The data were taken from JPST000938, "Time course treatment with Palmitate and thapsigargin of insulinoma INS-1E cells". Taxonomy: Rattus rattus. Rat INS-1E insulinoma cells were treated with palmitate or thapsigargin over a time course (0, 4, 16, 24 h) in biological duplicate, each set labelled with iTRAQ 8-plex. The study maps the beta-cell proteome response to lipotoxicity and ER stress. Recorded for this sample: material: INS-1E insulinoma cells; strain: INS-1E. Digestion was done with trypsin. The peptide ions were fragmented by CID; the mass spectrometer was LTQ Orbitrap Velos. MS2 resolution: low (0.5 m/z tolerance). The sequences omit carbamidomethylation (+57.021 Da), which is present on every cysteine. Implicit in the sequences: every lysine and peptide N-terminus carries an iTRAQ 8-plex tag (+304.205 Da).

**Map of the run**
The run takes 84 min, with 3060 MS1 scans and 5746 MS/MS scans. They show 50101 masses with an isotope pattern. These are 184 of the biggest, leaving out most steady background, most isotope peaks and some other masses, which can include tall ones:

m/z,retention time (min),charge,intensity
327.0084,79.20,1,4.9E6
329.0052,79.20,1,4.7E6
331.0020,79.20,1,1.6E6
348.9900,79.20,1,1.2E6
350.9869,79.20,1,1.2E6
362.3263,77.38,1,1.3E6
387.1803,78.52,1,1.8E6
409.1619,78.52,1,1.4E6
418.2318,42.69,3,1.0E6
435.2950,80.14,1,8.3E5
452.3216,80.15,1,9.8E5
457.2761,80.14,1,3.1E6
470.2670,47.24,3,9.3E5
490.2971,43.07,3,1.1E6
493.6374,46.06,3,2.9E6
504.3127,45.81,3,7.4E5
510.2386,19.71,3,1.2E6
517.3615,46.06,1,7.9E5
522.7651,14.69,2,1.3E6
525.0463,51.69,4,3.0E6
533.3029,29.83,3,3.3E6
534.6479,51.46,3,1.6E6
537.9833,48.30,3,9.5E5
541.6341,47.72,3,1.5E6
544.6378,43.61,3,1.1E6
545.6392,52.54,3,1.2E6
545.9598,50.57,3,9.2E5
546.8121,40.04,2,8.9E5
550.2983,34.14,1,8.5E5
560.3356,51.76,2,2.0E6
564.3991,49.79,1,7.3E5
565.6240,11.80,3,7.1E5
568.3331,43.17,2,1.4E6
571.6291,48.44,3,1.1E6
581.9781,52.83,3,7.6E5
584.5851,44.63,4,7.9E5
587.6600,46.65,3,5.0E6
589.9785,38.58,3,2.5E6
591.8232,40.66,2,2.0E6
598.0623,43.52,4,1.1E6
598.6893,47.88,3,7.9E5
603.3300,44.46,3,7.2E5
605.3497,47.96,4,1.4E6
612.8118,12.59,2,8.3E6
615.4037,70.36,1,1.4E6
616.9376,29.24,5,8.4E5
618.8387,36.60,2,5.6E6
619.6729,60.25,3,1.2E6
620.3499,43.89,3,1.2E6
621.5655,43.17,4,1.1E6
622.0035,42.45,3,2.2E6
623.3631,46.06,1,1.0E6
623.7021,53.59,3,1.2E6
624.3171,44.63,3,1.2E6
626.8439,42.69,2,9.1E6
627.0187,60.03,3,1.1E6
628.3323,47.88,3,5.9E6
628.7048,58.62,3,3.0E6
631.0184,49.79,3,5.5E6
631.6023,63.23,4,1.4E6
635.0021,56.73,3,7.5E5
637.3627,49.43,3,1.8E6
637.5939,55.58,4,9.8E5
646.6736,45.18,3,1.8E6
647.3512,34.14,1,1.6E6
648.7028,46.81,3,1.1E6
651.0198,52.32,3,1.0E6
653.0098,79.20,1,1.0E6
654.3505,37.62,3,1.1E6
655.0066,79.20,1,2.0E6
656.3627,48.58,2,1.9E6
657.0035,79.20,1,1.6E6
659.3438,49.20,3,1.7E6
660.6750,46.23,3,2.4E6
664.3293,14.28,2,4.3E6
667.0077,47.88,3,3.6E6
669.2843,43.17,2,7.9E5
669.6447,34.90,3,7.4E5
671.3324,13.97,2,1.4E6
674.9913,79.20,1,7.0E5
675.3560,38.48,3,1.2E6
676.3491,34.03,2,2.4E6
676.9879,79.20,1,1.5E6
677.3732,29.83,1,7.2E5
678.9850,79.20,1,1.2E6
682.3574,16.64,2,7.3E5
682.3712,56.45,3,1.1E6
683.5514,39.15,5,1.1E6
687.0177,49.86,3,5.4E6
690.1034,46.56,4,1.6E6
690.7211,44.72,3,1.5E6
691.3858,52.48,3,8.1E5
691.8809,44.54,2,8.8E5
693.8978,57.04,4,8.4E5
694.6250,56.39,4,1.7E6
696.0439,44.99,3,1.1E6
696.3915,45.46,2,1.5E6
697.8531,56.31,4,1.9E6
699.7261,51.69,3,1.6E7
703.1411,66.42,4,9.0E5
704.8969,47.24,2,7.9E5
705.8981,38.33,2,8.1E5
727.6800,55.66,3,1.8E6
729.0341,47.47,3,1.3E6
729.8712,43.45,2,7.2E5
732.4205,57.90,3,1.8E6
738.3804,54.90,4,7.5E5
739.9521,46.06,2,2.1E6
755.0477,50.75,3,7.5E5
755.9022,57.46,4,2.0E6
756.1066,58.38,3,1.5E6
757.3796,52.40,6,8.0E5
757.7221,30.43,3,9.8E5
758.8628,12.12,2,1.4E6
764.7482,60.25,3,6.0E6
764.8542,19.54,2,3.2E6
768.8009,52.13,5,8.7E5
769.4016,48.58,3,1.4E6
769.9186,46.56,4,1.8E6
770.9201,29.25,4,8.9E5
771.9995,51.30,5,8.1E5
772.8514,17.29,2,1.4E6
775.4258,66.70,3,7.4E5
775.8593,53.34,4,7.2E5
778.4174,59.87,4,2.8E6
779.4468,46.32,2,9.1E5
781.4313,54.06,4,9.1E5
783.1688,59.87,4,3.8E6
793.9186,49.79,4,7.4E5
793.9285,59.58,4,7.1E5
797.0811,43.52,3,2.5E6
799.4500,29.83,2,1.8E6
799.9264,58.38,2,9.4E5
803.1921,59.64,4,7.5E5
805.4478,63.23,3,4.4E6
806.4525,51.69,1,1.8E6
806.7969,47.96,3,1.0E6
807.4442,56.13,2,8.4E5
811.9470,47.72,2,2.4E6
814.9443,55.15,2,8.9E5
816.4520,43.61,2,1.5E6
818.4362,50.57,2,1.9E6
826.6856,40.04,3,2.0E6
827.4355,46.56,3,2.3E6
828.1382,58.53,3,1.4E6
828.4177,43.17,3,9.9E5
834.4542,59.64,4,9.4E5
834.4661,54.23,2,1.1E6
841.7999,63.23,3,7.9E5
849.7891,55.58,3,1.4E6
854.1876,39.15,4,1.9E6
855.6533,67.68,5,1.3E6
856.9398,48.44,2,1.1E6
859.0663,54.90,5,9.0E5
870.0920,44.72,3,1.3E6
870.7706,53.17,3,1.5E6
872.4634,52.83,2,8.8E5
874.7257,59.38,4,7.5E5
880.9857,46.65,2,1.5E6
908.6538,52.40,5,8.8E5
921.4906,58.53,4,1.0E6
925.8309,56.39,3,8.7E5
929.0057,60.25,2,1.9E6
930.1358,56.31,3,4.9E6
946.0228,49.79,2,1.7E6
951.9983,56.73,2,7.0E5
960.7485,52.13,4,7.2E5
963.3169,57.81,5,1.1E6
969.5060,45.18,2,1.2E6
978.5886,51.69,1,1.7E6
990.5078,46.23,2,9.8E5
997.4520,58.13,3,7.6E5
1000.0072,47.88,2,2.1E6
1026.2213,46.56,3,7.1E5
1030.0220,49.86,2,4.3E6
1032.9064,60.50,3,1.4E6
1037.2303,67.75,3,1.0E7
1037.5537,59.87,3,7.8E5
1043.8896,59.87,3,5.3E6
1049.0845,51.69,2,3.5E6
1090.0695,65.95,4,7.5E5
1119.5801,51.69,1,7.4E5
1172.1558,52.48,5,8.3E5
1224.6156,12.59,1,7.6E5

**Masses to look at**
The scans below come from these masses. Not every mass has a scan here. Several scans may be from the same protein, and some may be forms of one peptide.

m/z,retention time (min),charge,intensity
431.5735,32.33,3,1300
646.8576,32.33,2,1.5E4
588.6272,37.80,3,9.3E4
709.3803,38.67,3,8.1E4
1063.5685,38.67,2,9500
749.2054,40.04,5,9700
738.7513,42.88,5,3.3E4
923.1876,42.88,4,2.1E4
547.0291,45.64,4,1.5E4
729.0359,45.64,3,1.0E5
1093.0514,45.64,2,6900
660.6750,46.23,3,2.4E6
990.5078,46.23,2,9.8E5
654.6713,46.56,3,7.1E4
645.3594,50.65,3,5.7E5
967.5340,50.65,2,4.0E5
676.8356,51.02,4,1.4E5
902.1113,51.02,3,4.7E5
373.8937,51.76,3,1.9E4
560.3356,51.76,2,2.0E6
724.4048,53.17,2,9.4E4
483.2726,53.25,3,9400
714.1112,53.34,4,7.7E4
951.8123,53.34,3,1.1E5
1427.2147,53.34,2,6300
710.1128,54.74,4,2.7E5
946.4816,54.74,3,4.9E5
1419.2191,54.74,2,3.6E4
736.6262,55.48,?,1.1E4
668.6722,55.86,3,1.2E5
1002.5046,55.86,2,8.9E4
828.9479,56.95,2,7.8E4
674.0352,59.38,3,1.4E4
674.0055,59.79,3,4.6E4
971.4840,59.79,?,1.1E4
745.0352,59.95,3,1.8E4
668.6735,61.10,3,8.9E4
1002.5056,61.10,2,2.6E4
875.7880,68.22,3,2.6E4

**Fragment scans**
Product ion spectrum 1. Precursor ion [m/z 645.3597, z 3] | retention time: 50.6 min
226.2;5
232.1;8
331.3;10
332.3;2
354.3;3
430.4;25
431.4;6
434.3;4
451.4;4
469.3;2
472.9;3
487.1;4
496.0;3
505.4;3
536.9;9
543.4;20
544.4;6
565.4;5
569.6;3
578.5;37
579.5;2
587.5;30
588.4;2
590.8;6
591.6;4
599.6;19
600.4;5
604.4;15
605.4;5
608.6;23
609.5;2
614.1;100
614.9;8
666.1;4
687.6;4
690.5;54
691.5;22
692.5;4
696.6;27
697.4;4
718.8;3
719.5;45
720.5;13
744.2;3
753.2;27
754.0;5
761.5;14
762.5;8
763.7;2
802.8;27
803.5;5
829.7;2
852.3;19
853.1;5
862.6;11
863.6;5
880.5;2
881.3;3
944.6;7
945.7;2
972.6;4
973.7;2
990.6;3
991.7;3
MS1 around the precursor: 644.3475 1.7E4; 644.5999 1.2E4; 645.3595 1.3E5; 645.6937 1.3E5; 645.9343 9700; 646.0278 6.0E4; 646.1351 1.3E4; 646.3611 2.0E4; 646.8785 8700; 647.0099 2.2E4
Best hit: EAVDPQQTAFIVVGR 99%
Source protein: Phosphoacetylglucosamine mutase (Pgm3, A6I1U8, Rattus norvegicus)
Explained peaks:
232.1: y(2)
331.3: y(3)
430.4: y(4)
543.4: y(5)
690.5: y(6)
761.5: y(7)
862.6: y(8)
990.6: y(9)
496.0: y(9)^2
608.6: y(11)^2
666.1: y(12)^2
434.3: b(1)
505.4: b(2)
604.4: b(3)
719.5: b(4)
944.6: b(6)
536.9: b(7)^2
587.5: b(8)^2
696.6: b(10)^2
753.2: b(11)^2
802.8: b(12)^2
852.3: b(13)^2
972.6: y(9)-H2O
599.6: y(11)-H2O^2
578.5: b(8)-H2O^2
614.1: b(9)-H2O^2
431.4: y(4) iso1
544.4: y(5) iso1
605.4: b(3) iso1
720.5: b(4) iso1
762.5: y(7) iso1
863.6: y(8) iso1
945.7: b(6) iso1
973.7: y(9)-H2O iso1

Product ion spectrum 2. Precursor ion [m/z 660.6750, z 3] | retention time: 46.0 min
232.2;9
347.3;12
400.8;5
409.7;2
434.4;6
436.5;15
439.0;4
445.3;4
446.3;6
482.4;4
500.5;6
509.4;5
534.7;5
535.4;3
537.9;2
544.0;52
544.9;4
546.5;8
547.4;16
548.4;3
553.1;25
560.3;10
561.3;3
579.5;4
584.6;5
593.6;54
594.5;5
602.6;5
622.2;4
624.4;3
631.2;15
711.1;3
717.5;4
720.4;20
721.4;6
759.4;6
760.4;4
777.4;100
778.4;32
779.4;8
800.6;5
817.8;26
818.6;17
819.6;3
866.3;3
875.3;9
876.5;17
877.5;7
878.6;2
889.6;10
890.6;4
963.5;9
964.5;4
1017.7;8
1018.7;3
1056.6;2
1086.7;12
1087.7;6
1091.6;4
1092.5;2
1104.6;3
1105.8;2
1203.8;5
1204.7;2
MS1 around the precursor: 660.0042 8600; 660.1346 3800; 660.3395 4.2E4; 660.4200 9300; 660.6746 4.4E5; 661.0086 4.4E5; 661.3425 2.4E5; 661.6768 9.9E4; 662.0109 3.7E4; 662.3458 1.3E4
Best hit: EILGTAQSVGCNVDGR 99%
Source protein: Large ribosomal subunit protein uL11 (Rpl12, P23358, Rattus norvegicus)
Explained peaks:
232.2: y(2)
347.3: y(3)
446.3: y(4)
560.3: y(5)
720.4: y(6)
777.4: y(7)
876.5: y(8)
439.0: y(8)^2
963.5: y(9)
482.4: y(9)^2
1091.6: y(10)
546.5: y(10)^2
434.4: b(1)
547.4: b(2)
889.6: b(6)
1017.7: b(7)
1104.6: b(8)
553.1: b(8)^2
1203.8: b(9)
631.2: b(10)^2
711.1: b(11)^2
817.8: b(13)^2
875.3: b(14)^2
800.6: b(5)-H2O
1086.7: b(8)-H2O
544.0: b(8)-H2O^2
593.6: b(9)-H2O^2
548.4: b(2) iso1
561.3: y(5) iso1
721.4: y(6) iso1
778.4: y(7) iso1
877.5: y(8) iso1
890.6: b(6) iso1
964.5: y(9) iso1
1018.7: b(7) iso1
1092.5: y(10) iso1
1105.8: b(8) iso1
1204.7: b(9) iso1

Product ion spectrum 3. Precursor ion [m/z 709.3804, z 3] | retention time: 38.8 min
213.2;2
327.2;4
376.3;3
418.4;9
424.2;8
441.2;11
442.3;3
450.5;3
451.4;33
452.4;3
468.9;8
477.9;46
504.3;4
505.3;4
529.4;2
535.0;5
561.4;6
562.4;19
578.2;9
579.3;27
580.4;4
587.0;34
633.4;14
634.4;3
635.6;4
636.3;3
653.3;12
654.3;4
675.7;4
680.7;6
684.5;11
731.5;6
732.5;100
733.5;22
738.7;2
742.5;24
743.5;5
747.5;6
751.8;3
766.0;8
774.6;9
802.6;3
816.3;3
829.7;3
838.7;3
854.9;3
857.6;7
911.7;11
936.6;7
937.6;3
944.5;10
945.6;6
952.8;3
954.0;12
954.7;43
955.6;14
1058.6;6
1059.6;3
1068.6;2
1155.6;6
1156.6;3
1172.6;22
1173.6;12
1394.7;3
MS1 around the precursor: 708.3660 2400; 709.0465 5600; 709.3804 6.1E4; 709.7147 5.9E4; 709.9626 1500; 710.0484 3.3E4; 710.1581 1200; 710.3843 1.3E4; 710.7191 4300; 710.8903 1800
Best hit: LSQVPDNNPDYQK 99%
Source protein: Lanosterol synthase (Lss, P48450, Rattus norvegicus)
Explained peaks:
451.4: y(1)
579.3: y(2)
742.5: y(3)
857.6: y(4)
954.7: y(5)
477.9: y(5)^2
1068.6: y(6)
535.0: y(6)^2
1394.7: y(9)
747.5: y(10)^2
854.9: y(12)^2
418.4: b(1)
633.4: b(3)
732.5: b(4)
944.5: b(6)
1058.6: b(7)
1172.6: b(8)
587.0: b(8)^2
635.6: b(9)^2
774.6: b(11)^2
838.7: b(12)^2
561.4: y(2)-H2O
562.4: y(2)-NH3
936.6: y(5)-H2O
452.4: y(1) iso1
580.4: y(2) iso1
634.4: b(3) iso1
733.5: b(4) iso1
743.5: y(3) iso1
945.6: b(6) iso1
955.6: y(5) iso1
1059.6: b(7) iso1
1173.6: b(8) iso1

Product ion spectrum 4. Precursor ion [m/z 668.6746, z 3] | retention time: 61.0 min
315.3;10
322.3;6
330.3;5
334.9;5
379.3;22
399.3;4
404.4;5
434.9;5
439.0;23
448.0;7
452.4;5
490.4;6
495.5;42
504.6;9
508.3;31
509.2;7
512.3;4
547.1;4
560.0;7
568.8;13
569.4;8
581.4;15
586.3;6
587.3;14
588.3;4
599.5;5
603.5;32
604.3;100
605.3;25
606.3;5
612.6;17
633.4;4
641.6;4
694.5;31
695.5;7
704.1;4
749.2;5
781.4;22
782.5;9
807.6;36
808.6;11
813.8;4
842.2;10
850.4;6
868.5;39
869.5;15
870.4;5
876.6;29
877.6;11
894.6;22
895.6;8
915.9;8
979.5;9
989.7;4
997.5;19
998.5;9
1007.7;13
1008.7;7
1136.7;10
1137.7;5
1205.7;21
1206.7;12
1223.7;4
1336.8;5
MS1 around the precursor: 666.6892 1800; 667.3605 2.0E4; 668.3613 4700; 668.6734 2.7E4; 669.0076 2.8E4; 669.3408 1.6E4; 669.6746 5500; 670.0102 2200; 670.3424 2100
Best hit: FEILSLESLCEGM(+15.99)R 99%
Source protein: Protein RRP5 homolog (Pdcd11, D3ZNI3, Rattus norvegicus)
Explained peaks:
322.3: y(2)
379.3: y(3)
508.3: y(4)
334.9: y(5)^2
781.4: y(6)
868.5: y(7)
434.9: y(7)^2
997.5: y(8)
599.5: y(10)^2
452.4: b(1)
581.4: b(2)
694.5: b(3)
807.6: b(4)
894.6: b(5)
1007.7: b(6)
504.6: b(6)^2
1136.7: b(7)
568.8: b(7)^2
1223.7: b(8)
612.6: b(8)^2
1336.8: b(9)
749.2: b(10)^2
842.2: b(12)^2
850.4: y(7)-H2O
979.5: y(8)-H2O
876.6: b(5)-H2O
989.7: b(6)-H2O
560.0: b(7)-H2O^2
1205.7: b(8)-H2O
603.5: b(8)-H2O^2
509.2: y(4) iso1
695.5: b(3) iso1
782.5: y(6) iso1
808.6: b(4) iso1
869.5: y(7) iso1
877.6: b(5)-H2O iso1
895.6: b(5) iso1
998.5: y(8) iso1
1008.7: b(6) iso1
1137.7: b(7) iso1
1206.7: b(8)-H2O iso1

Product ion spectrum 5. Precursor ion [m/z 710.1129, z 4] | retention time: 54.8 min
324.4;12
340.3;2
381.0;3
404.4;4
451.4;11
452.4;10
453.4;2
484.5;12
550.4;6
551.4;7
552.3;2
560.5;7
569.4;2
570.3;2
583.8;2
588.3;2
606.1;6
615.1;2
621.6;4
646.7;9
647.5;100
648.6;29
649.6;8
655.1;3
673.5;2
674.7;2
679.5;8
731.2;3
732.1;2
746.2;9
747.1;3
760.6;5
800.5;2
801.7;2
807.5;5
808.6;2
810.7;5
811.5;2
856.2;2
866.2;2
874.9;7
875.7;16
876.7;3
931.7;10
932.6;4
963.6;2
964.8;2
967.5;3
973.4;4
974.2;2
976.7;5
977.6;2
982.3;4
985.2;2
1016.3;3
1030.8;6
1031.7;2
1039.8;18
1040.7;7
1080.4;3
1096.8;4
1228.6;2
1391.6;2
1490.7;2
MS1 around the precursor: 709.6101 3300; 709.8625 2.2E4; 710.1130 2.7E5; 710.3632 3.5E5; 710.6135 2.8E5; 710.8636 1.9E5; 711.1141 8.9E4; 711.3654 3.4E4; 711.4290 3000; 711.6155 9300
Best hit: M(+15.99)VQQCCTYVEEITDLPVK 99%
Source protein: 26S proteasome non-ATPase regulatory subunit 12 (Psmd12, Q5XIC6, Rattus norvegicus)
Explained peaks:
451.4: y(1)
550.4: y(2)
647.5: y(3)
324.4: y(3)^2
760.6: y(4)
381.0: y(4)^2
875.7: y(5)
976.7: y(6)
674.7: y(9)^2
1016.3: y(14)^2
1080.4: y(15)^2
551.4: b(2)
679.5: b(3)
807.5: b(4)
967.5: b(5)
484.5: b(5)^2
1228.6: b(7)
1490.7: b(9)
746.2: b(9)^2
810.7: b(10)^2
874.9: b(11)^2
931.7: b(12)^2
1039.8: b(14)^2
552.3: b(2) iso1
648.6: y(3) iso1
808.6: b(4) iso1
876.7: y(5) iso1
977.6: y(6) iso1

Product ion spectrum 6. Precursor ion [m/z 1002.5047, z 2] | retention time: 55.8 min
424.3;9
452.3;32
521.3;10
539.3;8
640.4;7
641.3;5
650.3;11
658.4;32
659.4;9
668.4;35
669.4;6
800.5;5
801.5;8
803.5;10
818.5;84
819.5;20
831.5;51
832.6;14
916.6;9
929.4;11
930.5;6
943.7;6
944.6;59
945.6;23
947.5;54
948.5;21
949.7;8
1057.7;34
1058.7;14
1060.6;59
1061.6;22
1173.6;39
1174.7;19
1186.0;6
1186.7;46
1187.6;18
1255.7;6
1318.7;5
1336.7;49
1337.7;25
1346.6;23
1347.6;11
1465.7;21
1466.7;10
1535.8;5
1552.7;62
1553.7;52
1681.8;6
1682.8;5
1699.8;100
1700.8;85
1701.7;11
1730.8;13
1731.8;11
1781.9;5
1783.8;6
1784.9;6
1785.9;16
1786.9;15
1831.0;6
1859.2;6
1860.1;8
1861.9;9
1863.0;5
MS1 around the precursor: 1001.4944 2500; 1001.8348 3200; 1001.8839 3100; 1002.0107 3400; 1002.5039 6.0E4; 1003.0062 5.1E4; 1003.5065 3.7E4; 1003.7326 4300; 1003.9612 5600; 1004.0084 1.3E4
Best hit: FSEYLLECPSAEVR 99%
Source protein: ubiquitinyl hydrolase 1 (Usp9x, A0A0G2K2C7, Rattus norvegicus)
Explained peaks:
658.4: y(6)
818.5: y(7)
947.5: y(8)
1060.6: y(9)
1173.6: y(10)
1336.7: y(11)
1465.7: y(12)
1552.7: y(13)
452.3: b(1)
539.3: b(2)
668.4: b(3)
831.5: b(4)
944.6: b(5)
1057.7: b(6)
1186.7: b(7)
1346.6: b(8)
1730.8: b(12)
800.5: y(7)-H2O
801.5: y(7)-NH3
929.4: y(8)-H2O
1535.8: y(13)-NH3
521.3: b(2)-H2O
650.3: b(3)-H2O
424.3: a(1)
803.5: a(4)
916.6: a(5)
659.4: y(6) iso1
669.4: b(3) iso1
819.5: y(7) iso1
832.6: b(4) iso1
945.6: b(5) iso1
948.5: y(8) iso1
1058.7: b(6) iso1
1061.6: y(9) iso1
1174.7: y(10) iso1
1187.6: b(7) iso1
1337.7: y(11) iso1
1347.6: b(8) iso1
1466.7: y(12) iso1
1553.7: y(13) iso1
1731.8: b(12) iso1

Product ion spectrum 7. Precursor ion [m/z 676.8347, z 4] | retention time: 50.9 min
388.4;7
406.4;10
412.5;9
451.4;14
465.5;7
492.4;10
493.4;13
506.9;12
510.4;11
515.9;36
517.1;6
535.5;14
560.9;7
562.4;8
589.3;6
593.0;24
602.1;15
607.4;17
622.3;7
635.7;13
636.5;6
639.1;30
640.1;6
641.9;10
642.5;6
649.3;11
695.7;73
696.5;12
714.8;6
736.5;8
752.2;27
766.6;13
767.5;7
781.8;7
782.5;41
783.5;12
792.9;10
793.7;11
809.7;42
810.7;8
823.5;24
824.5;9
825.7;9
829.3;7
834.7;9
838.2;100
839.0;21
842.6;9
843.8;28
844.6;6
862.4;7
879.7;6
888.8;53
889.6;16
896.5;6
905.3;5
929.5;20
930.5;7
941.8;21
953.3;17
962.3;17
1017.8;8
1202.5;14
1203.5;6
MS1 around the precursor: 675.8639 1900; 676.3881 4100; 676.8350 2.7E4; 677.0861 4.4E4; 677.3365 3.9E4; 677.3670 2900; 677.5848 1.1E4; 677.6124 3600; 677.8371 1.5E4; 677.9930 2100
Best hit: TSCEFTGDILRTPVSEDM(+15.99)LGR 99%
Source protein: V-type proton ATPase subunit B, brain isoform (Atp6v1b2, P62815, Rattus norvegicus)
Explained peaks:
492.4: y(4)
607.4: y(5)
736.5: y(6)
823.5: y(7)
412.5: y(7)^2
510.4: y(9)^2
560.9: y(10)^2
639.1: y(11)^2
695.7: y(12)^2
752.2: y(13)^2
809.7: y(14)^2
838.2: y(15)^2
888.8: y(16)^2
962.3: y(17)^2
641.9: y(17)^3
406.4: b(1)
493.4: b(2)
782.5: b(4)
929.5: b(5)
515.9: b(6)^2
1202.5: b(8)
792.9: b(11)^2
843.8: b(12)^2
941.8: b(14)^2
589.3: y(5)-H2O
879.7: y(16)-H2O^2
834.7: b(12)-H2O^2
783.5: b(4) iso1
824.5: y(7) iso1
930.5: b(5) iso1
1203.5: b(8) iso1

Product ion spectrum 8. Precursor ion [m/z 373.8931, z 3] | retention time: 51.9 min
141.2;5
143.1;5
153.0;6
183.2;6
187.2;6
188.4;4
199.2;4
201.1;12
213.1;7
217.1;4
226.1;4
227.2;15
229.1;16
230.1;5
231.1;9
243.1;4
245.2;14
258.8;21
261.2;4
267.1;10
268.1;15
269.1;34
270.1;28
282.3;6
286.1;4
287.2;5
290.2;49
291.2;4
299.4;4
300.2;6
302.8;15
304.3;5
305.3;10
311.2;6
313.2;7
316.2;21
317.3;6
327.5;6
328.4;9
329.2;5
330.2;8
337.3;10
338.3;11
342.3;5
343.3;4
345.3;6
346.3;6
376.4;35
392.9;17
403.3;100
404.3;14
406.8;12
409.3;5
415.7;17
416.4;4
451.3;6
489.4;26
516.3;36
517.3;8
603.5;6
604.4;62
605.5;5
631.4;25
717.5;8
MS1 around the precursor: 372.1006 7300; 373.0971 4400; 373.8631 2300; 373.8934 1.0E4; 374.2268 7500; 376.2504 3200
Best hit: ALDLLDR 45% or AIDILDR 45% or LADLVER 5%
Source protein: Isochorismatase domain-containing protein 2 (Isoc2, Q5U3Z3, Rattus norvegicus) (or a close relative)
Explained peaks (top candidate):
290.2: y(2)
403.3: y(3)
516.3: y(4)
258.8: y(4)^2
631.4: y(5)
316.2: y(5)^2
376.4: b(1)
489.4: b(2)
604.4: b(3)
717.5: b(4)
415.7: b(5)^2
406.8: b(5)-H2O^2
404.3: y(3) iso1
517.3: y(4) iso1
605.5: b(3) iso1

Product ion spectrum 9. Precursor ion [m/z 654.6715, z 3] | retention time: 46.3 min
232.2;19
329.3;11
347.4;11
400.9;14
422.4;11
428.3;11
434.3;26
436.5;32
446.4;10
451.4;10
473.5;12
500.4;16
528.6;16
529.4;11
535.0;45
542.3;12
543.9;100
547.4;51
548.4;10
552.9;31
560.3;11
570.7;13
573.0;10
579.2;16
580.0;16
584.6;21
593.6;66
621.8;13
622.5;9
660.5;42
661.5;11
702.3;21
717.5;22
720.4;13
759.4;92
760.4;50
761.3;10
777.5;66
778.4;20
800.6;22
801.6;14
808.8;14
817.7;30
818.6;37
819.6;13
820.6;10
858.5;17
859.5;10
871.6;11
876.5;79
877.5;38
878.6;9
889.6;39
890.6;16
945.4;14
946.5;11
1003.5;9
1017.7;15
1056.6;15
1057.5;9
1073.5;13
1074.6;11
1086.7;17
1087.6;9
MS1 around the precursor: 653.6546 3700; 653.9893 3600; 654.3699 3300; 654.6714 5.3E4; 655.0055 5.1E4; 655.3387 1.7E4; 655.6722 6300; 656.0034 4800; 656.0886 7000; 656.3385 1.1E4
Relative to scan 2, the neutral mass is about 18.01 Da lighter. Recurring here: that scan's b(7), y(2), y(3), y(4), y(5), y(6), y(7) and y(8). Moved by the same mass, divided by the ion's charge: that scan's b(8) to 1086.7, b(8)^2 to 543.9, b(13)^2 to 808.8, y(9) to 945.4, y(9)^2 to 473.5.
Best hit: EILGTAQS(-18.01)VGCNVDGR 80% or EILGT(-18.01)AQSVGCNVDGR 10%
The site of the modification is ambiguous.
Source protein: Large ribosomal subunit protein uL11 (Rpl12, P23358, Rattus norvegicus)
Explained peaks (top candidate):
232.2: y(2)
347.4: y(3)
446.4: y(4)
560.3: y(5)
720.4: y(6)
777.5: y(7)
876.5: y(8)
945.4: y(9)
473.5: y(9)^2
1073.5: y(10)
573.0: y(11)^2
434.3: b(1)
547.4: b(2)
660.5: b(3)
717.5: b(4)
818.6: b(5)
889.6: b(6)
1017.7: b(7)
1086.7: b(8)
543.9: b(8)^2
593.6: b(9)^2
808.8: b(13)^2
428.3: y(4)-H2O
542.3: y(5)-H2O
858.5: y(8)-H2O
1056.6: y(10)-NH3
800.6: b(5)-H2O
535.0: b(8)-H2O^2
584.6: b(9)-H2O^2
548.4: b(2) iso1
661.5: b(3) iso1
778.4: y(7) iso1
801.6: b(5)-H2O iso1
819.6: b(5) iso1
859.5: y(8)-H2O iso1
877.5: y(8) iso1
890.6: b(6) iso1
946.5: y(9) iso1
1057.5: y(10)-NH3 iso1
1074.6: y(10) iso1
1087.6: b(8) iso1

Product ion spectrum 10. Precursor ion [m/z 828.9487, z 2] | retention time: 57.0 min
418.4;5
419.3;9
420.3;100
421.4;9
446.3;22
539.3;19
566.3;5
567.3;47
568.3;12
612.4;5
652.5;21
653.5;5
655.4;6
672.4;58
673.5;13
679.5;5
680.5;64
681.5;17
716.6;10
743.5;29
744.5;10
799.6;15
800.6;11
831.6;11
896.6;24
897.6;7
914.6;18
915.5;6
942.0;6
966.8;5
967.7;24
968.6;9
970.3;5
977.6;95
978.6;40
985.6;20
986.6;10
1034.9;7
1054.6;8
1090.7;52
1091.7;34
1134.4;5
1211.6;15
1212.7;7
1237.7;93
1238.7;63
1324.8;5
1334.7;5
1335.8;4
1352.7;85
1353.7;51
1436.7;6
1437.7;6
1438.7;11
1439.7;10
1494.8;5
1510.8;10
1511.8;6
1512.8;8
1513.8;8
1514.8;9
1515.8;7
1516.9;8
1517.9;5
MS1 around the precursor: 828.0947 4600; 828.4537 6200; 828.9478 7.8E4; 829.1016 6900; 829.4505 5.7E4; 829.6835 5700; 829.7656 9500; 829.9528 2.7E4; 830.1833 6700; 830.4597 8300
Best hit: DFLFSAPELTGR 99%
Source protein: Transforming, acidic coiled-coil containing protein 3, isoform CRA_a (Tacc3, A6IK54, Rattus norvegicus)
Explained peaks:
446.3: y(4)
672.4: y(6)
743.5: y(7)
977.6: y(9)
1090.7: y(10)
1237.7: y(11)
420.3: b(1)
567.3: b(2)
680.5: b(3)
914.6: b(5)
985.6: b(6)
1211.6: b(8)
1324.8: b(9)
655.4: y(6)-NH3
896.6: b(5)-H2O
967.7: b(6)-H2O
539.3: a(2)
652.5: a(3)
799.6: a(4)
1054.6: a(7)
421.4: b(1) iso1
568.3: b(2) iso1
673.5: y(6) iso1
681.5: b(3) iso1
744.5: y(7) iso1
897.6: b(5)-H2O iso1
915.5: b(5) iso1
968.6: b(6)-H2O iso1
978.6: y(9) iso1
986.6: b(6) iso1
1091.7: y(10) iso1
1212.7: b(8) iso1
1238.7: y(11) iso1

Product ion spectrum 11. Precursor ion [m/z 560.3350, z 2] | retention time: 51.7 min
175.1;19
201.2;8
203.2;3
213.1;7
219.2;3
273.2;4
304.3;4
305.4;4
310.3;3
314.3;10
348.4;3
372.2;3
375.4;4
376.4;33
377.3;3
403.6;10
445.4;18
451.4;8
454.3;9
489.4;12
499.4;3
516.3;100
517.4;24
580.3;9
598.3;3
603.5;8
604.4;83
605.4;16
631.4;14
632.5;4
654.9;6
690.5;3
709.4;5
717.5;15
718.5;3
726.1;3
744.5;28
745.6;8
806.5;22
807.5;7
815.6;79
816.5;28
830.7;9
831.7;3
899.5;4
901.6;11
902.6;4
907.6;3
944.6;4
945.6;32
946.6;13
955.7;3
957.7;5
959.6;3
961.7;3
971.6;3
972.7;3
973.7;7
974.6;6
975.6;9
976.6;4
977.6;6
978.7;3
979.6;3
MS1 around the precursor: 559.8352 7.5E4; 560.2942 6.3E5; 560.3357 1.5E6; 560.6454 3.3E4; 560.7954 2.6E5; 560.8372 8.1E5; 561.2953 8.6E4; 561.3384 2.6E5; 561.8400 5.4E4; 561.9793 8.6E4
Best hit: ALDLLDR 50% or AIDILDR 50%
The I/L forms fit the peaks equally well.
Source protein: Isochorismatase domain-containing protein 2 (Isoc2, Q5U3Z3, Rattus norvegicus) (or a close relative)
Explained peaks (top candidate):
175.1: y(1)
516.3: y(4)
631.4: y(5)
744.5: y(6)
376.4: b(1)
489.4: b(2)
604.4: b(3)
717.5: b(4)
830.7: b(5)
945.6: b(6)
273.2: y(2)-NH3
499.4: y(4)-NH3
348.4: a(1)
377.3: b(1) iso1
517.4: y(4) iso1
605.4: b(3) iso1
632.5: y(5) iso1
718.5: b(4) iso1
745.6: y(6) iso1
831.7: b(5) iso1
946.6: b(6) iso1

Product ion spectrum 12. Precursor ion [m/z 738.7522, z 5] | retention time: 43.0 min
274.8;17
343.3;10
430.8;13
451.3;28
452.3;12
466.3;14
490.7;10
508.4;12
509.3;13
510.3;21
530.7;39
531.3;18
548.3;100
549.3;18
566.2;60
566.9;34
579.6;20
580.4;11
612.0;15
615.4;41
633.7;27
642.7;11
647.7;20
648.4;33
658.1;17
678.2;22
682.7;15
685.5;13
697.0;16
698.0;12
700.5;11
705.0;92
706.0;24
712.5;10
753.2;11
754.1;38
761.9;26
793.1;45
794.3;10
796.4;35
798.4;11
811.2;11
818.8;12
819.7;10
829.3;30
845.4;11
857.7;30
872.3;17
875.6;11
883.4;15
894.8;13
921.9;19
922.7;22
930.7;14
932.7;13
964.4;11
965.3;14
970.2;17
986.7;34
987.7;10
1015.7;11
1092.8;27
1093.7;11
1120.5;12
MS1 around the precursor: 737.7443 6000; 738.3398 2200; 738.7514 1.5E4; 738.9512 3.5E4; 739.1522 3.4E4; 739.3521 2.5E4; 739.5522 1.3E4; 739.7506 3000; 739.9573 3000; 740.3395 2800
Best hit: RAS(+79.97)VCAEAYNPDEEEDDAESRIIHPK 95%
Source protein: cAMP-dependent protein kinase type II-beta regulatory subunit (Prkar2b, P12369, Rattus norvegicus)
Explained peaks:
451.3: y(1)
548.3: y(2)
685.5: y(3)
793.1: y(11)^2
857.7: y(12)^2
921.9: y(13)^2
986.7: y(14)^2
1092.8: y(16)^2
697.0: b(9)^2
754.1: b(10)^2
700.5: b(4)-H3PO4
430.8: b(5)-H3PO4^2
466.3: b(6)-H3PO4^2
566.2: b(8)-H3PO4^2
705.0: b(10)-H3PO4^2
875.6: b(13)-H3PO4^2
615.4: b(8)^2 or y(13)^3
798.4: b(4) or y(4)
549.3: y(2) iso1

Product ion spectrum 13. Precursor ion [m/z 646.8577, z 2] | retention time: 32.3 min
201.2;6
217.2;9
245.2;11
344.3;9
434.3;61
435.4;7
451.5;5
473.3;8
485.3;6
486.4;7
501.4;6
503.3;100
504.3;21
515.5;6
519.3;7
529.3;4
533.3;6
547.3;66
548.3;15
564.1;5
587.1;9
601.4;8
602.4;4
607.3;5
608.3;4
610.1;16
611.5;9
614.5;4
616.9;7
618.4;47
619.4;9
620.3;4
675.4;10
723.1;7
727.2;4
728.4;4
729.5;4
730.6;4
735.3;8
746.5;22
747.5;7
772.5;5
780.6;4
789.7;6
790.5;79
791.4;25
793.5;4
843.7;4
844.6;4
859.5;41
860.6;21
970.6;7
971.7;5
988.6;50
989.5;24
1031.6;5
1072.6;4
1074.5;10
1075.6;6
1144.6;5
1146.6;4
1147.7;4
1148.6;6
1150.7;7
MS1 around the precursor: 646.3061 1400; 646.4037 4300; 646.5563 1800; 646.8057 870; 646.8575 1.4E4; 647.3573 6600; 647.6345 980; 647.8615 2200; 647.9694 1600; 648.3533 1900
Best hit: EIQDLQSR 85% or ELQDIQSR 10%
The I/L forms fit the peaks equally well.
Source protein: Serine/threonine-protein kinase WNK1 (Wnk1, Q9JIH7, Rattus norvegicus)
Explained peaks (top candidate):
503.3: y(4)
618.4: y(5)
746.5: y(6)
859.5: y(7)
434.3: b(1)
547.3: b(2)
675.4: b(3)
790.5: b(4)
1031.6: b(6)
245.2: y(2)-NH3
485.3: y(4)-H2O
486.4: y(4)-NH3
529.3: b(2)-H2O
772.5: b(4)-H2O
519.3: a(2)
435.4: b(1) iso1
504.3: y(4) iso1
548.3: b(2) iso1
619.4: y(5) iso1
747.5: y(6) iso1
791.4: b(4) iso1
860.6: y(7) iso1

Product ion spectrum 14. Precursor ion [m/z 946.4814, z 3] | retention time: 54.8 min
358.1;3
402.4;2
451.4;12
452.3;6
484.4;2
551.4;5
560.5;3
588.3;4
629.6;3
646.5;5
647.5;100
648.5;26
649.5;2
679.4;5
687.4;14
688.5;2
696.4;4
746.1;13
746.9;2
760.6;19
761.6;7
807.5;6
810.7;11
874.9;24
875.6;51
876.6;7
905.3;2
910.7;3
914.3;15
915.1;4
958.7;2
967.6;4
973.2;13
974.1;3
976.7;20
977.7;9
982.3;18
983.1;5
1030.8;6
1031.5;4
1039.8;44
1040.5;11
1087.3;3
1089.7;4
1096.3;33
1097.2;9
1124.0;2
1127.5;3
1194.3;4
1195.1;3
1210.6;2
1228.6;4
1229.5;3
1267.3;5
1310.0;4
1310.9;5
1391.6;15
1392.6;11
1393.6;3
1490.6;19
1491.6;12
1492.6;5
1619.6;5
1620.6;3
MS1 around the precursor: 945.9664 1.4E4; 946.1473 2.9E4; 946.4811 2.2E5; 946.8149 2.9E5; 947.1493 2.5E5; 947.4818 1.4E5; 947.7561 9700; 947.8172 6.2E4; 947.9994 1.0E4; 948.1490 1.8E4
Same neutral mass as scan 5, at another charge and at about the same time. The peaks in common include that scan's b(10)^2, b(11)^2, b(14)^2, y(1), y(3), y(4), y(5) and y(6).
Best hit: M(+15.99)VQQCCTYVEEITDLPVK 99%
Source protein: 26S proteasome non-ATPase regulatory subunit 12 (Psmd12, Q5XIC6, Rattus norvegicus)
Explained peaks:
451.4: y(1)
647.5: y(3)
760.6: y(4)
875.6: y(5)
976.7: y(6)
1089.7: y(7)
452.3: b(1)
551.4: b(2)
679.4: b(3)
807.5: b(4)
967.6: b(5)
1127.5: b(6)
1228.6: b(7)
1391.6: b(8)
1490.6: b(9)
746.1: b(9)^2
1619.6: b(10)
810.7: b(10)^2
874.9: b(11)^2
982.3: b(13)^2
1039.8: b(14)^2
1096.3: b(15)^2
629.6: y(3)-H2O
958.7: y(6)-H2O
1210.6: b(7)-H2O
973.2: b(13)-H2O^2
648.5: y(3) iso1
761.6: y(4) iso1
876.6: y(5) iso1
977.7: y(6) iso1
1229.5: b(7) iso1
1392.6: b(8) iso1
1491.6: b(9) iso1
1620.6: b(10) iso1

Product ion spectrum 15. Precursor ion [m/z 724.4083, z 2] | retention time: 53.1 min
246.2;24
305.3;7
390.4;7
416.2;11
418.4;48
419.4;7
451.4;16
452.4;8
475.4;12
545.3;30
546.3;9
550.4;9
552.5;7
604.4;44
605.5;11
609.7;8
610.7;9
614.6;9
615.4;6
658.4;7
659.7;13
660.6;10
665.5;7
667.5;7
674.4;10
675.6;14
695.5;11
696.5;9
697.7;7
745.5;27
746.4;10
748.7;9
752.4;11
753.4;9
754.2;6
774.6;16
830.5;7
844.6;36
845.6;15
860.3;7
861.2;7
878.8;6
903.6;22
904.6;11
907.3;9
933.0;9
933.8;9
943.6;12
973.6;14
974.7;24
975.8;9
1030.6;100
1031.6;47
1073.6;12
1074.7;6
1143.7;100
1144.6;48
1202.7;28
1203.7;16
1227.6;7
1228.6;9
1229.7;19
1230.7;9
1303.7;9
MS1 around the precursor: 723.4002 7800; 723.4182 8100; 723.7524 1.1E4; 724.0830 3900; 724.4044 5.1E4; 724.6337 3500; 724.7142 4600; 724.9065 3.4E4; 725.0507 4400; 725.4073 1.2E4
Best hit: LGEVAEAVEAR 99%
Source protein: Calcipressin-1 (Rcan1, A6JLJ9, Rattus norvegicus)
Explained peaks:
246.2: y(2)
545.3: y(5)
674.4: y(6)
745.5: y(7)
844.6: y(8)
973.6: y(9)
1030.6: y(10)
418.4: b(1)
475.4: b(2)
604.4: b(3)
774.6: b(5)
903.6: b(6)
974.7: b(7)
1073.6: b(8)
1202.7: b(9)
390.4: a(1)
675.6: a(4)
419.4: b(1) iso1
546.3: y(5) iso1
605.5: b(3) iso1
746.4: y(7) iso1
845.6: y(8) iso1
904.6: b(6) iso1
975.8: b(7) iso1
1031.6: y(10) iso1
1074.7: b(8) iso1
1203.7: b(9) iso1

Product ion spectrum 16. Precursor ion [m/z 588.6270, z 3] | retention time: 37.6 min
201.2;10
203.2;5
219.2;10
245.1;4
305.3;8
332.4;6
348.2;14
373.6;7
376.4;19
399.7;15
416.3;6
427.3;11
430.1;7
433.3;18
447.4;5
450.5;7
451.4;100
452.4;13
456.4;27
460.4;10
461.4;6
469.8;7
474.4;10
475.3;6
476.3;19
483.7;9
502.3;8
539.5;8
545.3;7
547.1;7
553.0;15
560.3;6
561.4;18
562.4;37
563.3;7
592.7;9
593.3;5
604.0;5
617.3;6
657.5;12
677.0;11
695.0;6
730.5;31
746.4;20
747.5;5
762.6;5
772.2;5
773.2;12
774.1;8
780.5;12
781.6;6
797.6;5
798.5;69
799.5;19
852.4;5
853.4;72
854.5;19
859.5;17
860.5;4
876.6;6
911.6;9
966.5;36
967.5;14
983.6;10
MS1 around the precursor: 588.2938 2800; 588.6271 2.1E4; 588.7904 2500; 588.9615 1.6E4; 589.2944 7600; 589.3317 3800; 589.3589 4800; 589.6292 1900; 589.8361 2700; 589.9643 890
Best hit: M(+15.99)EGGCGSQWK 80%
Source protein: Neuroendocrine convertase 2 (Pcsk2, P28841, Rattus norvegicus), if the peptide is right
Explained peaks:
451.4: y(1)
852.4: y(4)
592.7: y(8)^2
433.3: y(1)-H2O

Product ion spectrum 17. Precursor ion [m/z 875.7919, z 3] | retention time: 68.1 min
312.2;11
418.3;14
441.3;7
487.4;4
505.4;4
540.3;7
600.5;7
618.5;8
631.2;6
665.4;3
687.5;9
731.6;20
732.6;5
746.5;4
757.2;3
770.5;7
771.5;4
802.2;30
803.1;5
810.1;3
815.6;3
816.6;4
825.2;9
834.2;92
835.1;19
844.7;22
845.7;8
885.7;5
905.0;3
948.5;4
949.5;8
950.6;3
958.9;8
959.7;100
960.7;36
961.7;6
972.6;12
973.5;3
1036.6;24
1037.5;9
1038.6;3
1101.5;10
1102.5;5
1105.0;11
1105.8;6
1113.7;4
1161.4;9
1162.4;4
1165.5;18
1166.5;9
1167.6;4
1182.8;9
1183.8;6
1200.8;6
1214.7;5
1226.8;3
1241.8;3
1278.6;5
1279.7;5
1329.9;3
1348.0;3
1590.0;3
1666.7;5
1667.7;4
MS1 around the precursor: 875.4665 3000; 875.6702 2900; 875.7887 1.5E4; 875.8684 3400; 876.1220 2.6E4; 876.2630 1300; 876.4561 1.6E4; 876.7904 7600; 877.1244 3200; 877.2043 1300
Best hit: ISLLLDPGSFLESDM(+15.99)FVEHR 99%
Source protein: Propionyl-CoA carboxylase beta chain, mitochondrial (Pccb, P07633, Rattus norvegicus)
Explained peaks:
312.2: y(2)
441.3: y(3)
540.3: y(4)
687.5: y(5)
949.5: y(7)
1036.6: y(8)
1165.5: y(9)
1278.6: y(10)
757.2: y(12)^2
1666.7: y(14)
834.2: y(14)^2
1105.0: y(19)^2
418.3: b(1)
505.4: b(2)
618.5: b(3)
731.6: b(4)
844.7: b(5)
959.7: b(6)
1113.7: b(8)
1200.8: b(9)
1348.0: b(10)
1590.0: b(12)
825.2: y(14)-H2O^2
487.4: b(2)-H2O
600.5: b(3)-H2O
1182.8: b(9)-H2O
1329.9: b(10)-H2O
732.6: b(4) iso1
845.7: b(5) iso1
950.6: y(7) iso1
960.7: b(6) iso1
1037.5: y(8) iso1
1166.5: y(9) iso1
1183.8: b(9)-H2O iso1
1667.7: y(14) iso1

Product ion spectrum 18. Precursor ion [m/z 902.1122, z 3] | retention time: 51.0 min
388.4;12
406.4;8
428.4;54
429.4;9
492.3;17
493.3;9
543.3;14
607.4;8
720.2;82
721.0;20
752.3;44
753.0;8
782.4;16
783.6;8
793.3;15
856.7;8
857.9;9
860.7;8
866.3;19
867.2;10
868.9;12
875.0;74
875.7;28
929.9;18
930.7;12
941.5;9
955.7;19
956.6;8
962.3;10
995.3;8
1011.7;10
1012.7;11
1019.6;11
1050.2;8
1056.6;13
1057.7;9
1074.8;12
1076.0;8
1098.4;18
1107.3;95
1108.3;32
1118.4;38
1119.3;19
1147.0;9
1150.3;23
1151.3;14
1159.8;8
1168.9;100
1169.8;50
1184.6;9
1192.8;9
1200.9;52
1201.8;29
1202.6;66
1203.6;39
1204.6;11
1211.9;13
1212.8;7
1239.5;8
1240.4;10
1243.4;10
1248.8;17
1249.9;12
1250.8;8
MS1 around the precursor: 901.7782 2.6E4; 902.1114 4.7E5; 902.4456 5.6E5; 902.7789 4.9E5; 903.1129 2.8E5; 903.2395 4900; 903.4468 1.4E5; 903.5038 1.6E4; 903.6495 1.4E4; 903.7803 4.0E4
The same neutral mass as scan 7, at another charge and at about the same time. Shared peaks include that scan's b(4), b(8), b(11)^2, b(14)^2, y(4), y(5), y(13)^2 and y(17)^2.
Best hit: TSCEFTGDILRTPVSEDM(+15.99)LGR 99%
Source protein: V-type proton ATPase subunit B, brain isoform (Atp6v1b2, P62815, Rattus norvegicus)
Explained peaks:
492.3: y(4)
607.4: y(5)
1019.6: y(9)
752.3: y(13)^2
962.3: y(17)^2
1150.3: y(20)^2
406.4: b(1)
782.4: b(4)
1202.6: b(8)
793.3: b(11)^2
941.5: b(14)^2
1107.3: b(17)^2
1184.6: b(8)-H2O
783.6: b(4) iso1
1203.6: b(8) iso1

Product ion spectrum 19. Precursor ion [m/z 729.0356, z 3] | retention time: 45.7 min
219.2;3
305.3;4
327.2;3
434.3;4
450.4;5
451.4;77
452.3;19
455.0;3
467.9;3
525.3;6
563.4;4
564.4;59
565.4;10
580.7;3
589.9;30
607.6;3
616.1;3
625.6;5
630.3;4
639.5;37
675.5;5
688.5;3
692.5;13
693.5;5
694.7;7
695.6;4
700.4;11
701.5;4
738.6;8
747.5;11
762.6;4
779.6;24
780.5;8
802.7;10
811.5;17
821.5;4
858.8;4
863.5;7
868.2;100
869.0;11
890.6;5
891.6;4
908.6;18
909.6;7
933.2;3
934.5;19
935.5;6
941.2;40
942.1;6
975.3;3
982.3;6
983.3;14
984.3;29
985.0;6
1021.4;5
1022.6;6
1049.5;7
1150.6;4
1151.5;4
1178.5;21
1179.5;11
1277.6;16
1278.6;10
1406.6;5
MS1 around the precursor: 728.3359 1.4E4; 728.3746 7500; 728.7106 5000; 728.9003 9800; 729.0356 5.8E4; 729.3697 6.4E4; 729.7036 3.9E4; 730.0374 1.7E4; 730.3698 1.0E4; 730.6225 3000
Best hit: M(+15.99)TM(+15.99)YADEVESQLK 99%
Source protein: Nuclear cap-binding protein subunit 3 (Ncbp3, D3ZXL5, Rattus norvegicus)
Explained peaks:
451.4: y(1)
564.4: y(2)
692.5: y(3)
779.6: y(4)
908.6: y(5)
455.0: y(5)^2
700.4: b(3)
863.5: b(4)
934.5: b(5)
1049.5: b(6)
1178.5: b(7)
589.9: b(7)^2
1277.6: b(8)
639.5: b(8)^2
1406.6: b(9)
747.5: b(10)^2
811.5: b(11)^2
868.2: b(12)^2
434.3: y(1)-NH3
675.5: y(3)-NH3
762.6: y(4)-NH3
890.6: y(5)-H2O
630.3: b(8)-H2O^2
802.7: b(11)-H2O^2
565.4: y(2) iso1
693.5: y(3) iso1
701.5: b(3) iso1
780.5: y(4) iso1
909.6: y(5) iso1
935.5: b(5) iso1
1179.5: b(7) iso1
1278.6: b(8) iso1

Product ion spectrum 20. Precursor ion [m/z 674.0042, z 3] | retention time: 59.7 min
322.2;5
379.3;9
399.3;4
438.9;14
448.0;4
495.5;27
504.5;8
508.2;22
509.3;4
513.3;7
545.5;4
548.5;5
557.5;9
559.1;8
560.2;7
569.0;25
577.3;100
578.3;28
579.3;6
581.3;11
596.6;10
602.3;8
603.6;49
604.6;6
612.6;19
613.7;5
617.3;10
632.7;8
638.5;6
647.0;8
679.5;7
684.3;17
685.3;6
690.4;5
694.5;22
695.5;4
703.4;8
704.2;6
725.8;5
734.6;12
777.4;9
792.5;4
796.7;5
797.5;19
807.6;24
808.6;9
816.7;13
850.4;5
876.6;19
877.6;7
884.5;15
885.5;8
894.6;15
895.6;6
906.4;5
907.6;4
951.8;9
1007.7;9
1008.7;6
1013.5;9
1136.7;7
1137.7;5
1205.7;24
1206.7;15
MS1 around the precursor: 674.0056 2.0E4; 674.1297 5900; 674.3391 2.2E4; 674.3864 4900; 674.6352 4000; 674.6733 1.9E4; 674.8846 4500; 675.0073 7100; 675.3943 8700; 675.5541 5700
Relative to scan 4, the neutral mass is about 15.99 Da heavier. Recurring here: scan 4's b(2), b(3), b(4), b(5), b(6), b(7), b(7)^2 and b(8)^2. Moved by the same mass: that scan's y(6) to 797.5, y(7) to 884.5, y(8) to 1013.5.
Best hit: FEILSLESLCEGM(+31.99)R 85%
Source protein: Protein RRP5 homolog (Pdcd11, D3ZNI3, Rattus norvegicus)
Explained peaks:
684.3: y(5)
797.5: y(6)
399.3: y(6)^2
884.5: y(7)
1013.5: y(8)
581.3: b(2)
694.5: b(3)
807.6: b(4)
894.6: b(5)
1007.7: b(6)
1136.7: b(7)
569.0: b(7)^2
612.6: b(8)^2
876.6: b(5)-H2O
603.6: b(8)-H2O^2
685.3: y(5) iso1
695.5: b(3) iso1
808.6: b(4) iso1
877.6: b(5)-H2O iso1
885.5: y(7) iso1
895.6: b(5) iso1
1008.7: b(6) iso1
1137.7: b(7) iso1

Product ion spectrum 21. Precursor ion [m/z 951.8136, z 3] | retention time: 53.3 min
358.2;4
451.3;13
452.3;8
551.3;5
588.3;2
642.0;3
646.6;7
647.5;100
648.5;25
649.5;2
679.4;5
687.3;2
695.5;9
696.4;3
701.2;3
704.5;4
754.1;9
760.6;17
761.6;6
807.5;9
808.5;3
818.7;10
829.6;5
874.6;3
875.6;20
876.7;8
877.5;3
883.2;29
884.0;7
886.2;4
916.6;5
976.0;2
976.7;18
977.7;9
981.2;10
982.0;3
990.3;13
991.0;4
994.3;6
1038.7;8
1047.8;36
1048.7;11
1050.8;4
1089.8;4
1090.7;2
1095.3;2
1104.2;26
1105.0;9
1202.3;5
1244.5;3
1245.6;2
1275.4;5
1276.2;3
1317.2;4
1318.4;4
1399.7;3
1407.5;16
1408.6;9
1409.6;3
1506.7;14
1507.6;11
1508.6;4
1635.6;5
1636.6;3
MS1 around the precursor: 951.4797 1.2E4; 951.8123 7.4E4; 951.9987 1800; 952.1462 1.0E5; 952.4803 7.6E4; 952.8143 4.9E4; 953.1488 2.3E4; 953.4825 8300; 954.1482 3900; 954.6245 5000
Relative to scan 5, this peptide measures about 16.00 Da heavier. Recurring here: that scan's y(1), y(3), y(4), y(5) and y(6). Shifted by that mass, divided by the ion's charge: scan 5's b(3) to 695.5, b(7) to 1244.5, b(9) to 1506.7, b(9)^2 to 754.1, b(10)^2 to 818.7.
Best hit: M(+31.99)VQQCCTYVEEITDLPVK 85%
Source protein: 26S proteasome non-ATPase regulatory subunit 12 (Psmd12, Q5XIC6, Rattus norvegicus)
Explained peaks:
451.3: y(1)
647.5: y(3)
760.6: y(4)
875.6: y(5)
976.7: y(6)
1089.8: y(7)
695.5: b(3)
1244.5: b(7)
1407.5: b(8)
1506.7: b(9)
754.1: b(9)^2
1635.6: b(10)
818.7: b(10)^2
883.2: b(11)^2
990.3: b(13)^2
1047.8: b(14)^2
1104.2: b(15)^2
1202.3: b(17)^2
981.2: b(13)-H2O^2
648.5: y(3) iso1
696.4: b(3) iso1
761.6: y(4) iso1
876.7: y(5) iso1
977.7: y(6) iso1
1090.7: y(7) iso1
1245.6: b(7) iso1
1408.6: b(8) iso1
1507.6: b(9) iso1
1636.6: b(10) iso1

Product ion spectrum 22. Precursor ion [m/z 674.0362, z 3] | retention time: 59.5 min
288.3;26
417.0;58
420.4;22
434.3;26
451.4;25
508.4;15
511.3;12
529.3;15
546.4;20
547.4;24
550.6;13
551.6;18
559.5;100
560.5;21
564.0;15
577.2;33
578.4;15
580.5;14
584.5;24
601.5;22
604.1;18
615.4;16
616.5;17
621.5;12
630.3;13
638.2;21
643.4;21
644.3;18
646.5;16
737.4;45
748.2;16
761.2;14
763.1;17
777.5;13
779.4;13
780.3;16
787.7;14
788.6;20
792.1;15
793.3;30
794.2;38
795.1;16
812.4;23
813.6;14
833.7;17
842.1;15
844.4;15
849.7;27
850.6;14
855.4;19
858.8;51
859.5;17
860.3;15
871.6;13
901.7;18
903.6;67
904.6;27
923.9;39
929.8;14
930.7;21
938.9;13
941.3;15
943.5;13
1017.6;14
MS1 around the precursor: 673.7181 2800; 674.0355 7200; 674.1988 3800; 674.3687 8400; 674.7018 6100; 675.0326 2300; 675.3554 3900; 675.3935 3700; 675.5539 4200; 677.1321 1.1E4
Best hit: ELLQDIGDTLSRAER 98%
Source protein: RING-type E3 ubiquitin transferase (Trim27, A0A0G2K8V4, Rattus norvegicus)
Explained peaks:
417.0: y(7)^2
559.5: y(10)^2
737.4: y(13)^2
794.2: y(14)^2
434.3: b(1)
547.4: b(2)
788.6: b(4)
903.6: b(5)
858.8: b(13)^2
923.9: b(14)^2
904.6: b(5) iso1

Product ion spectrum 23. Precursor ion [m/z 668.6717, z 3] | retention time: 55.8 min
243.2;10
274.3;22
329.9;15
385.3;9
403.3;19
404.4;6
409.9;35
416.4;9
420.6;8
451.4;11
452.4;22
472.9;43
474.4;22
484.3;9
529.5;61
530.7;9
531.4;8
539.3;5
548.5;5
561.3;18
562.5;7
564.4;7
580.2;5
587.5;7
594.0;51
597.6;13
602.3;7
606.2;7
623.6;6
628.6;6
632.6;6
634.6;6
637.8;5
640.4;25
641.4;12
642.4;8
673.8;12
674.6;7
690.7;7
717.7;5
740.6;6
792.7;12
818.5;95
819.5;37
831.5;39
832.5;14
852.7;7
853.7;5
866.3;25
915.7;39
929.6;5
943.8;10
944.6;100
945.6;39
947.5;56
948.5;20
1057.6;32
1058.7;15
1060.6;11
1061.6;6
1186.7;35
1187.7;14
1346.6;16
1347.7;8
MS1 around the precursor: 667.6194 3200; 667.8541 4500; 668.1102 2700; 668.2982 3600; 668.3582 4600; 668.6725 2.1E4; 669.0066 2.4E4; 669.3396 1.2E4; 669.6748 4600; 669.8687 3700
Same neutral mass as scan 6, at another charge and at about the same time. Shared peaks include scan 6's b(4), b(5), b(6), b(7), b(8), y(7), y(8) and y(9).
Best hit: FSEYLLECPSAEVR 99%
Source protein: ubiquitinyl hydrolase 1 (Usp9x, A0A0G2K2C7, Rattus norvegicus)
Explained peaks:
274.3: y(2)
403.3: y(3)
561.3: y(5)
329.9: y(6)^2
818.5: y(7)
409.9: y(7)^2
947.5: y(8)
1060.6: y(9)
587.5: y(10)^2
452.4: b(1)
539.3: b(2)
831.5: b(4)
416.4: b(4)^2
944.6: b(5)
472.9: b(5)^2
1057.6: b(6)
529.5: b(6)^2
1186.7: b(7)
594.0: b(7)^2
1346.6: b(8)
673.8: b(8)^2
866.3: b(12)^2
915.7: b(13)^2
385.3: y(3)-H2O
792.7: b(11)-H2O^2
474.4: y(4) or y(8)^2
640.4: a(3) or y(6)-H2O
404.4: y(3) iso1
562.5: y(5) iso1
819.5: y(7) iso1
832.5: b(4) iso1
945.6: b(5) iso1
948.5: y(8) iso1
1058.7: b(6) iso1
1061.6: y(9) iso1
1187.7: b(7) iso1
1347.7: b(8) iso1

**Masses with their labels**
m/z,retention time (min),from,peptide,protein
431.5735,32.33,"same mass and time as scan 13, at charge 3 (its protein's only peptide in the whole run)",EIQDLQSR,Wnk1 (rests on one peptide)
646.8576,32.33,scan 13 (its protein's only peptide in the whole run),EIQDLQSR,Wnk1 (rests on one peptide)
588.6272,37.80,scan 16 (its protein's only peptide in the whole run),M(+15.99)EGGCGSQWK (uncertain),"Pcsk2, if the peptide is right (rests on one peptide)"
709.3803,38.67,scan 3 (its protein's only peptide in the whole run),LSQVPDNNPDYQK,Lss (rests on one peptide)
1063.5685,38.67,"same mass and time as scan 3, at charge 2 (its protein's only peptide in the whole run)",LSQVPDNNPDYQK,Lss (rests on one peptide)
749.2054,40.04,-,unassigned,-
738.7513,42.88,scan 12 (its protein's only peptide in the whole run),RAS(+79.97)VCAEAYNPDEEEDDAESRIIHPK,Prkar2b (rests on one peptide)
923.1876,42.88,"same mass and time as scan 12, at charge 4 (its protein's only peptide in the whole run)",RAS(+79.97)VCAEAYNPDEEEDDAESRIIHPK,Prkar2b (rests on one peptide)
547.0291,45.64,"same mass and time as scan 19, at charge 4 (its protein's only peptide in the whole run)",M(+15.99)TM(+15.99)YADEVESQLK,Ncbp3 (rests on one peptide)
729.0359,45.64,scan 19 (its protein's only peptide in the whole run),M(+15.99)TM(+15.99)YADEVESQLK,Ncbp3 (rests on one peptide)
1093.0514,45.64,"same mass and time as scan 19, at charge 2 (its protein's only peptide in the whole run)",M(+15.99)TM(+15.99)YADEVESQLK,Ncbp3 (rests on one peptide)
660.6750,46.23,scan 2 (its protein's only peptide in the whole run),EILGTAQSVGCNVDGR,Rpl12 (rests on one peptide)
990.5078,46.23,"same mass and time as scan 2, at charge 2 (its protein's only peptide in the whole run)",EILGTAQSVGCNVDGR,Rpl12 (rests on one peptide)
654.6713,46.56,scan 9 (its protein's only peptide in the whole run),EILGTAQS(-18.01)VGCNVDGR (site uncertain),Rpl12 (rests on one peptide)
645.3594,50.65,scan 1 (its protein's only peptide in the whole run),EAVDPQQTAFIVVGR,Pgm3 (rests on one peptide)
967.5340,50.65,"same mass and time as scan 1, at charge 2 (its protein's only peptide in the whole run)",EAVDPQQTAFIVVGR,Pgm3 (rests on one peptide)
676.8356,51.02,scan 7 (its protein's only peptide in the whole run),TSCEFTGDILRTPVSEDM(+15.99)LGR,Atp6v1b2 (rests on one peptide)
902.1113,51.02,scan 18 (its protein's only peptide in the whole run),TSCEFTGDILRTPVSEDM(+15.99)LGR,Atp6v1b2 (rests on one peptide)
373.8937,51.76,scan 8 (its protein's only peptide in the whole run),ALDLLDR (I or L uncertain),Isoc2 (or a close relative) (rests on one peptide)
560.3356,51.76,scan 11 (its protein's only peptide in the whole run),ALDLLDR (I or L uncertain),Isoc2 (or a close relative) (rests on one peptide)
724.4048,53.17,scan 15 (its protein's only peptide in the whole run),LGEVAEAVEAR,Rcan1 (rests on one peptide)
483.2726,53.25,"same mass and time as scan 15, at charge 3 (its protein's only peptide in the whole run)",LGEVAEAVEAR,Rcan1 (rests on one peptide)
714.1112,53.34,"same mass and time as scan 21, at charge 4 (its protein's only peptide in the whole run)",M(+31.99)VQQCCTYVEEITDLPVK,Psmd12 (rests on one peptide)
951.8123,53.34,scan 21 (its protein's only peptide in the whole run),M(+31.99)VQQCCTYVEEITDLPVK,Psmd12 (rests on one peptide)
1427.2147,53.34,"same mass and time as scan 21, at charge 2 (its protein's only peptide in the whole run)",M(+31.99)VQQCCTYVEEITDLPVK,Psmd12 (rests on one peptide)
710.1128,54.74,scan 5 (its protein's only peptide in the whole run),M(+15.99)VQQCCTYVEEITDLPVK,Psmd12 (rests on one peptide)
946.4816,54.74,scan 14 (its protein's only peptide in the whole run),M(+15.99)VQQCCTYVEEITDLPVK,Psmd12 (rests on one peptide)
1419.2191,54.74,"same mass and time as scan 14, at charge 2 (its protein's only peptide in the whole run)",M(+15.99)VQQCCTYVEEITDLPVK,Psmd12 (rests on one peptide)
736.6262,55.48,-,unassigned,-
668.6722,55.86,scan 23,FSEYLLECPSAEVR,Usp9x
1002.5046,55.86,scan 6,FSEYLLECPSAEVR,Usp9x
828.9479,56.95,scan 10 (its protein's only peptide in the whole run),DFLFSAPELTGR,Tacc3 (rests on one peptide)
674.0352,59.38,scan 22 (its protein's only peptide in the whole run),ELLQDIGDTLSRAER,Trim27 (rests on one peptide)
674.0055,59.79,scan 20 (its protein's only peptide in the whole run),FEILSLESLCEGM(+31.99)R,Pdcd11 (rests on one peptide)
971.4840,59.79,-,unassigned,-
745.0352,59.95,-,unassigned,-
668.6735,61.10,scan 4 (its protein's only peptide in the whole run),FEILSLESLCEGM(+15.99)R,Pdcd11 (rests on one peptide)
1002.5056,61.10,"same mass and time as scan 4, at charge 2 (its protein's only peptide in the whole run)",FEILSLESLCEGM(+15.99)R,Pdcd11 (rests on one peptide)
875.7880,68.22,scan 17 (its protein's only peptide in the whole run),ISLLLDPGSFLESDM(+15.99)FVEHR,Pccb (rests on one peptide)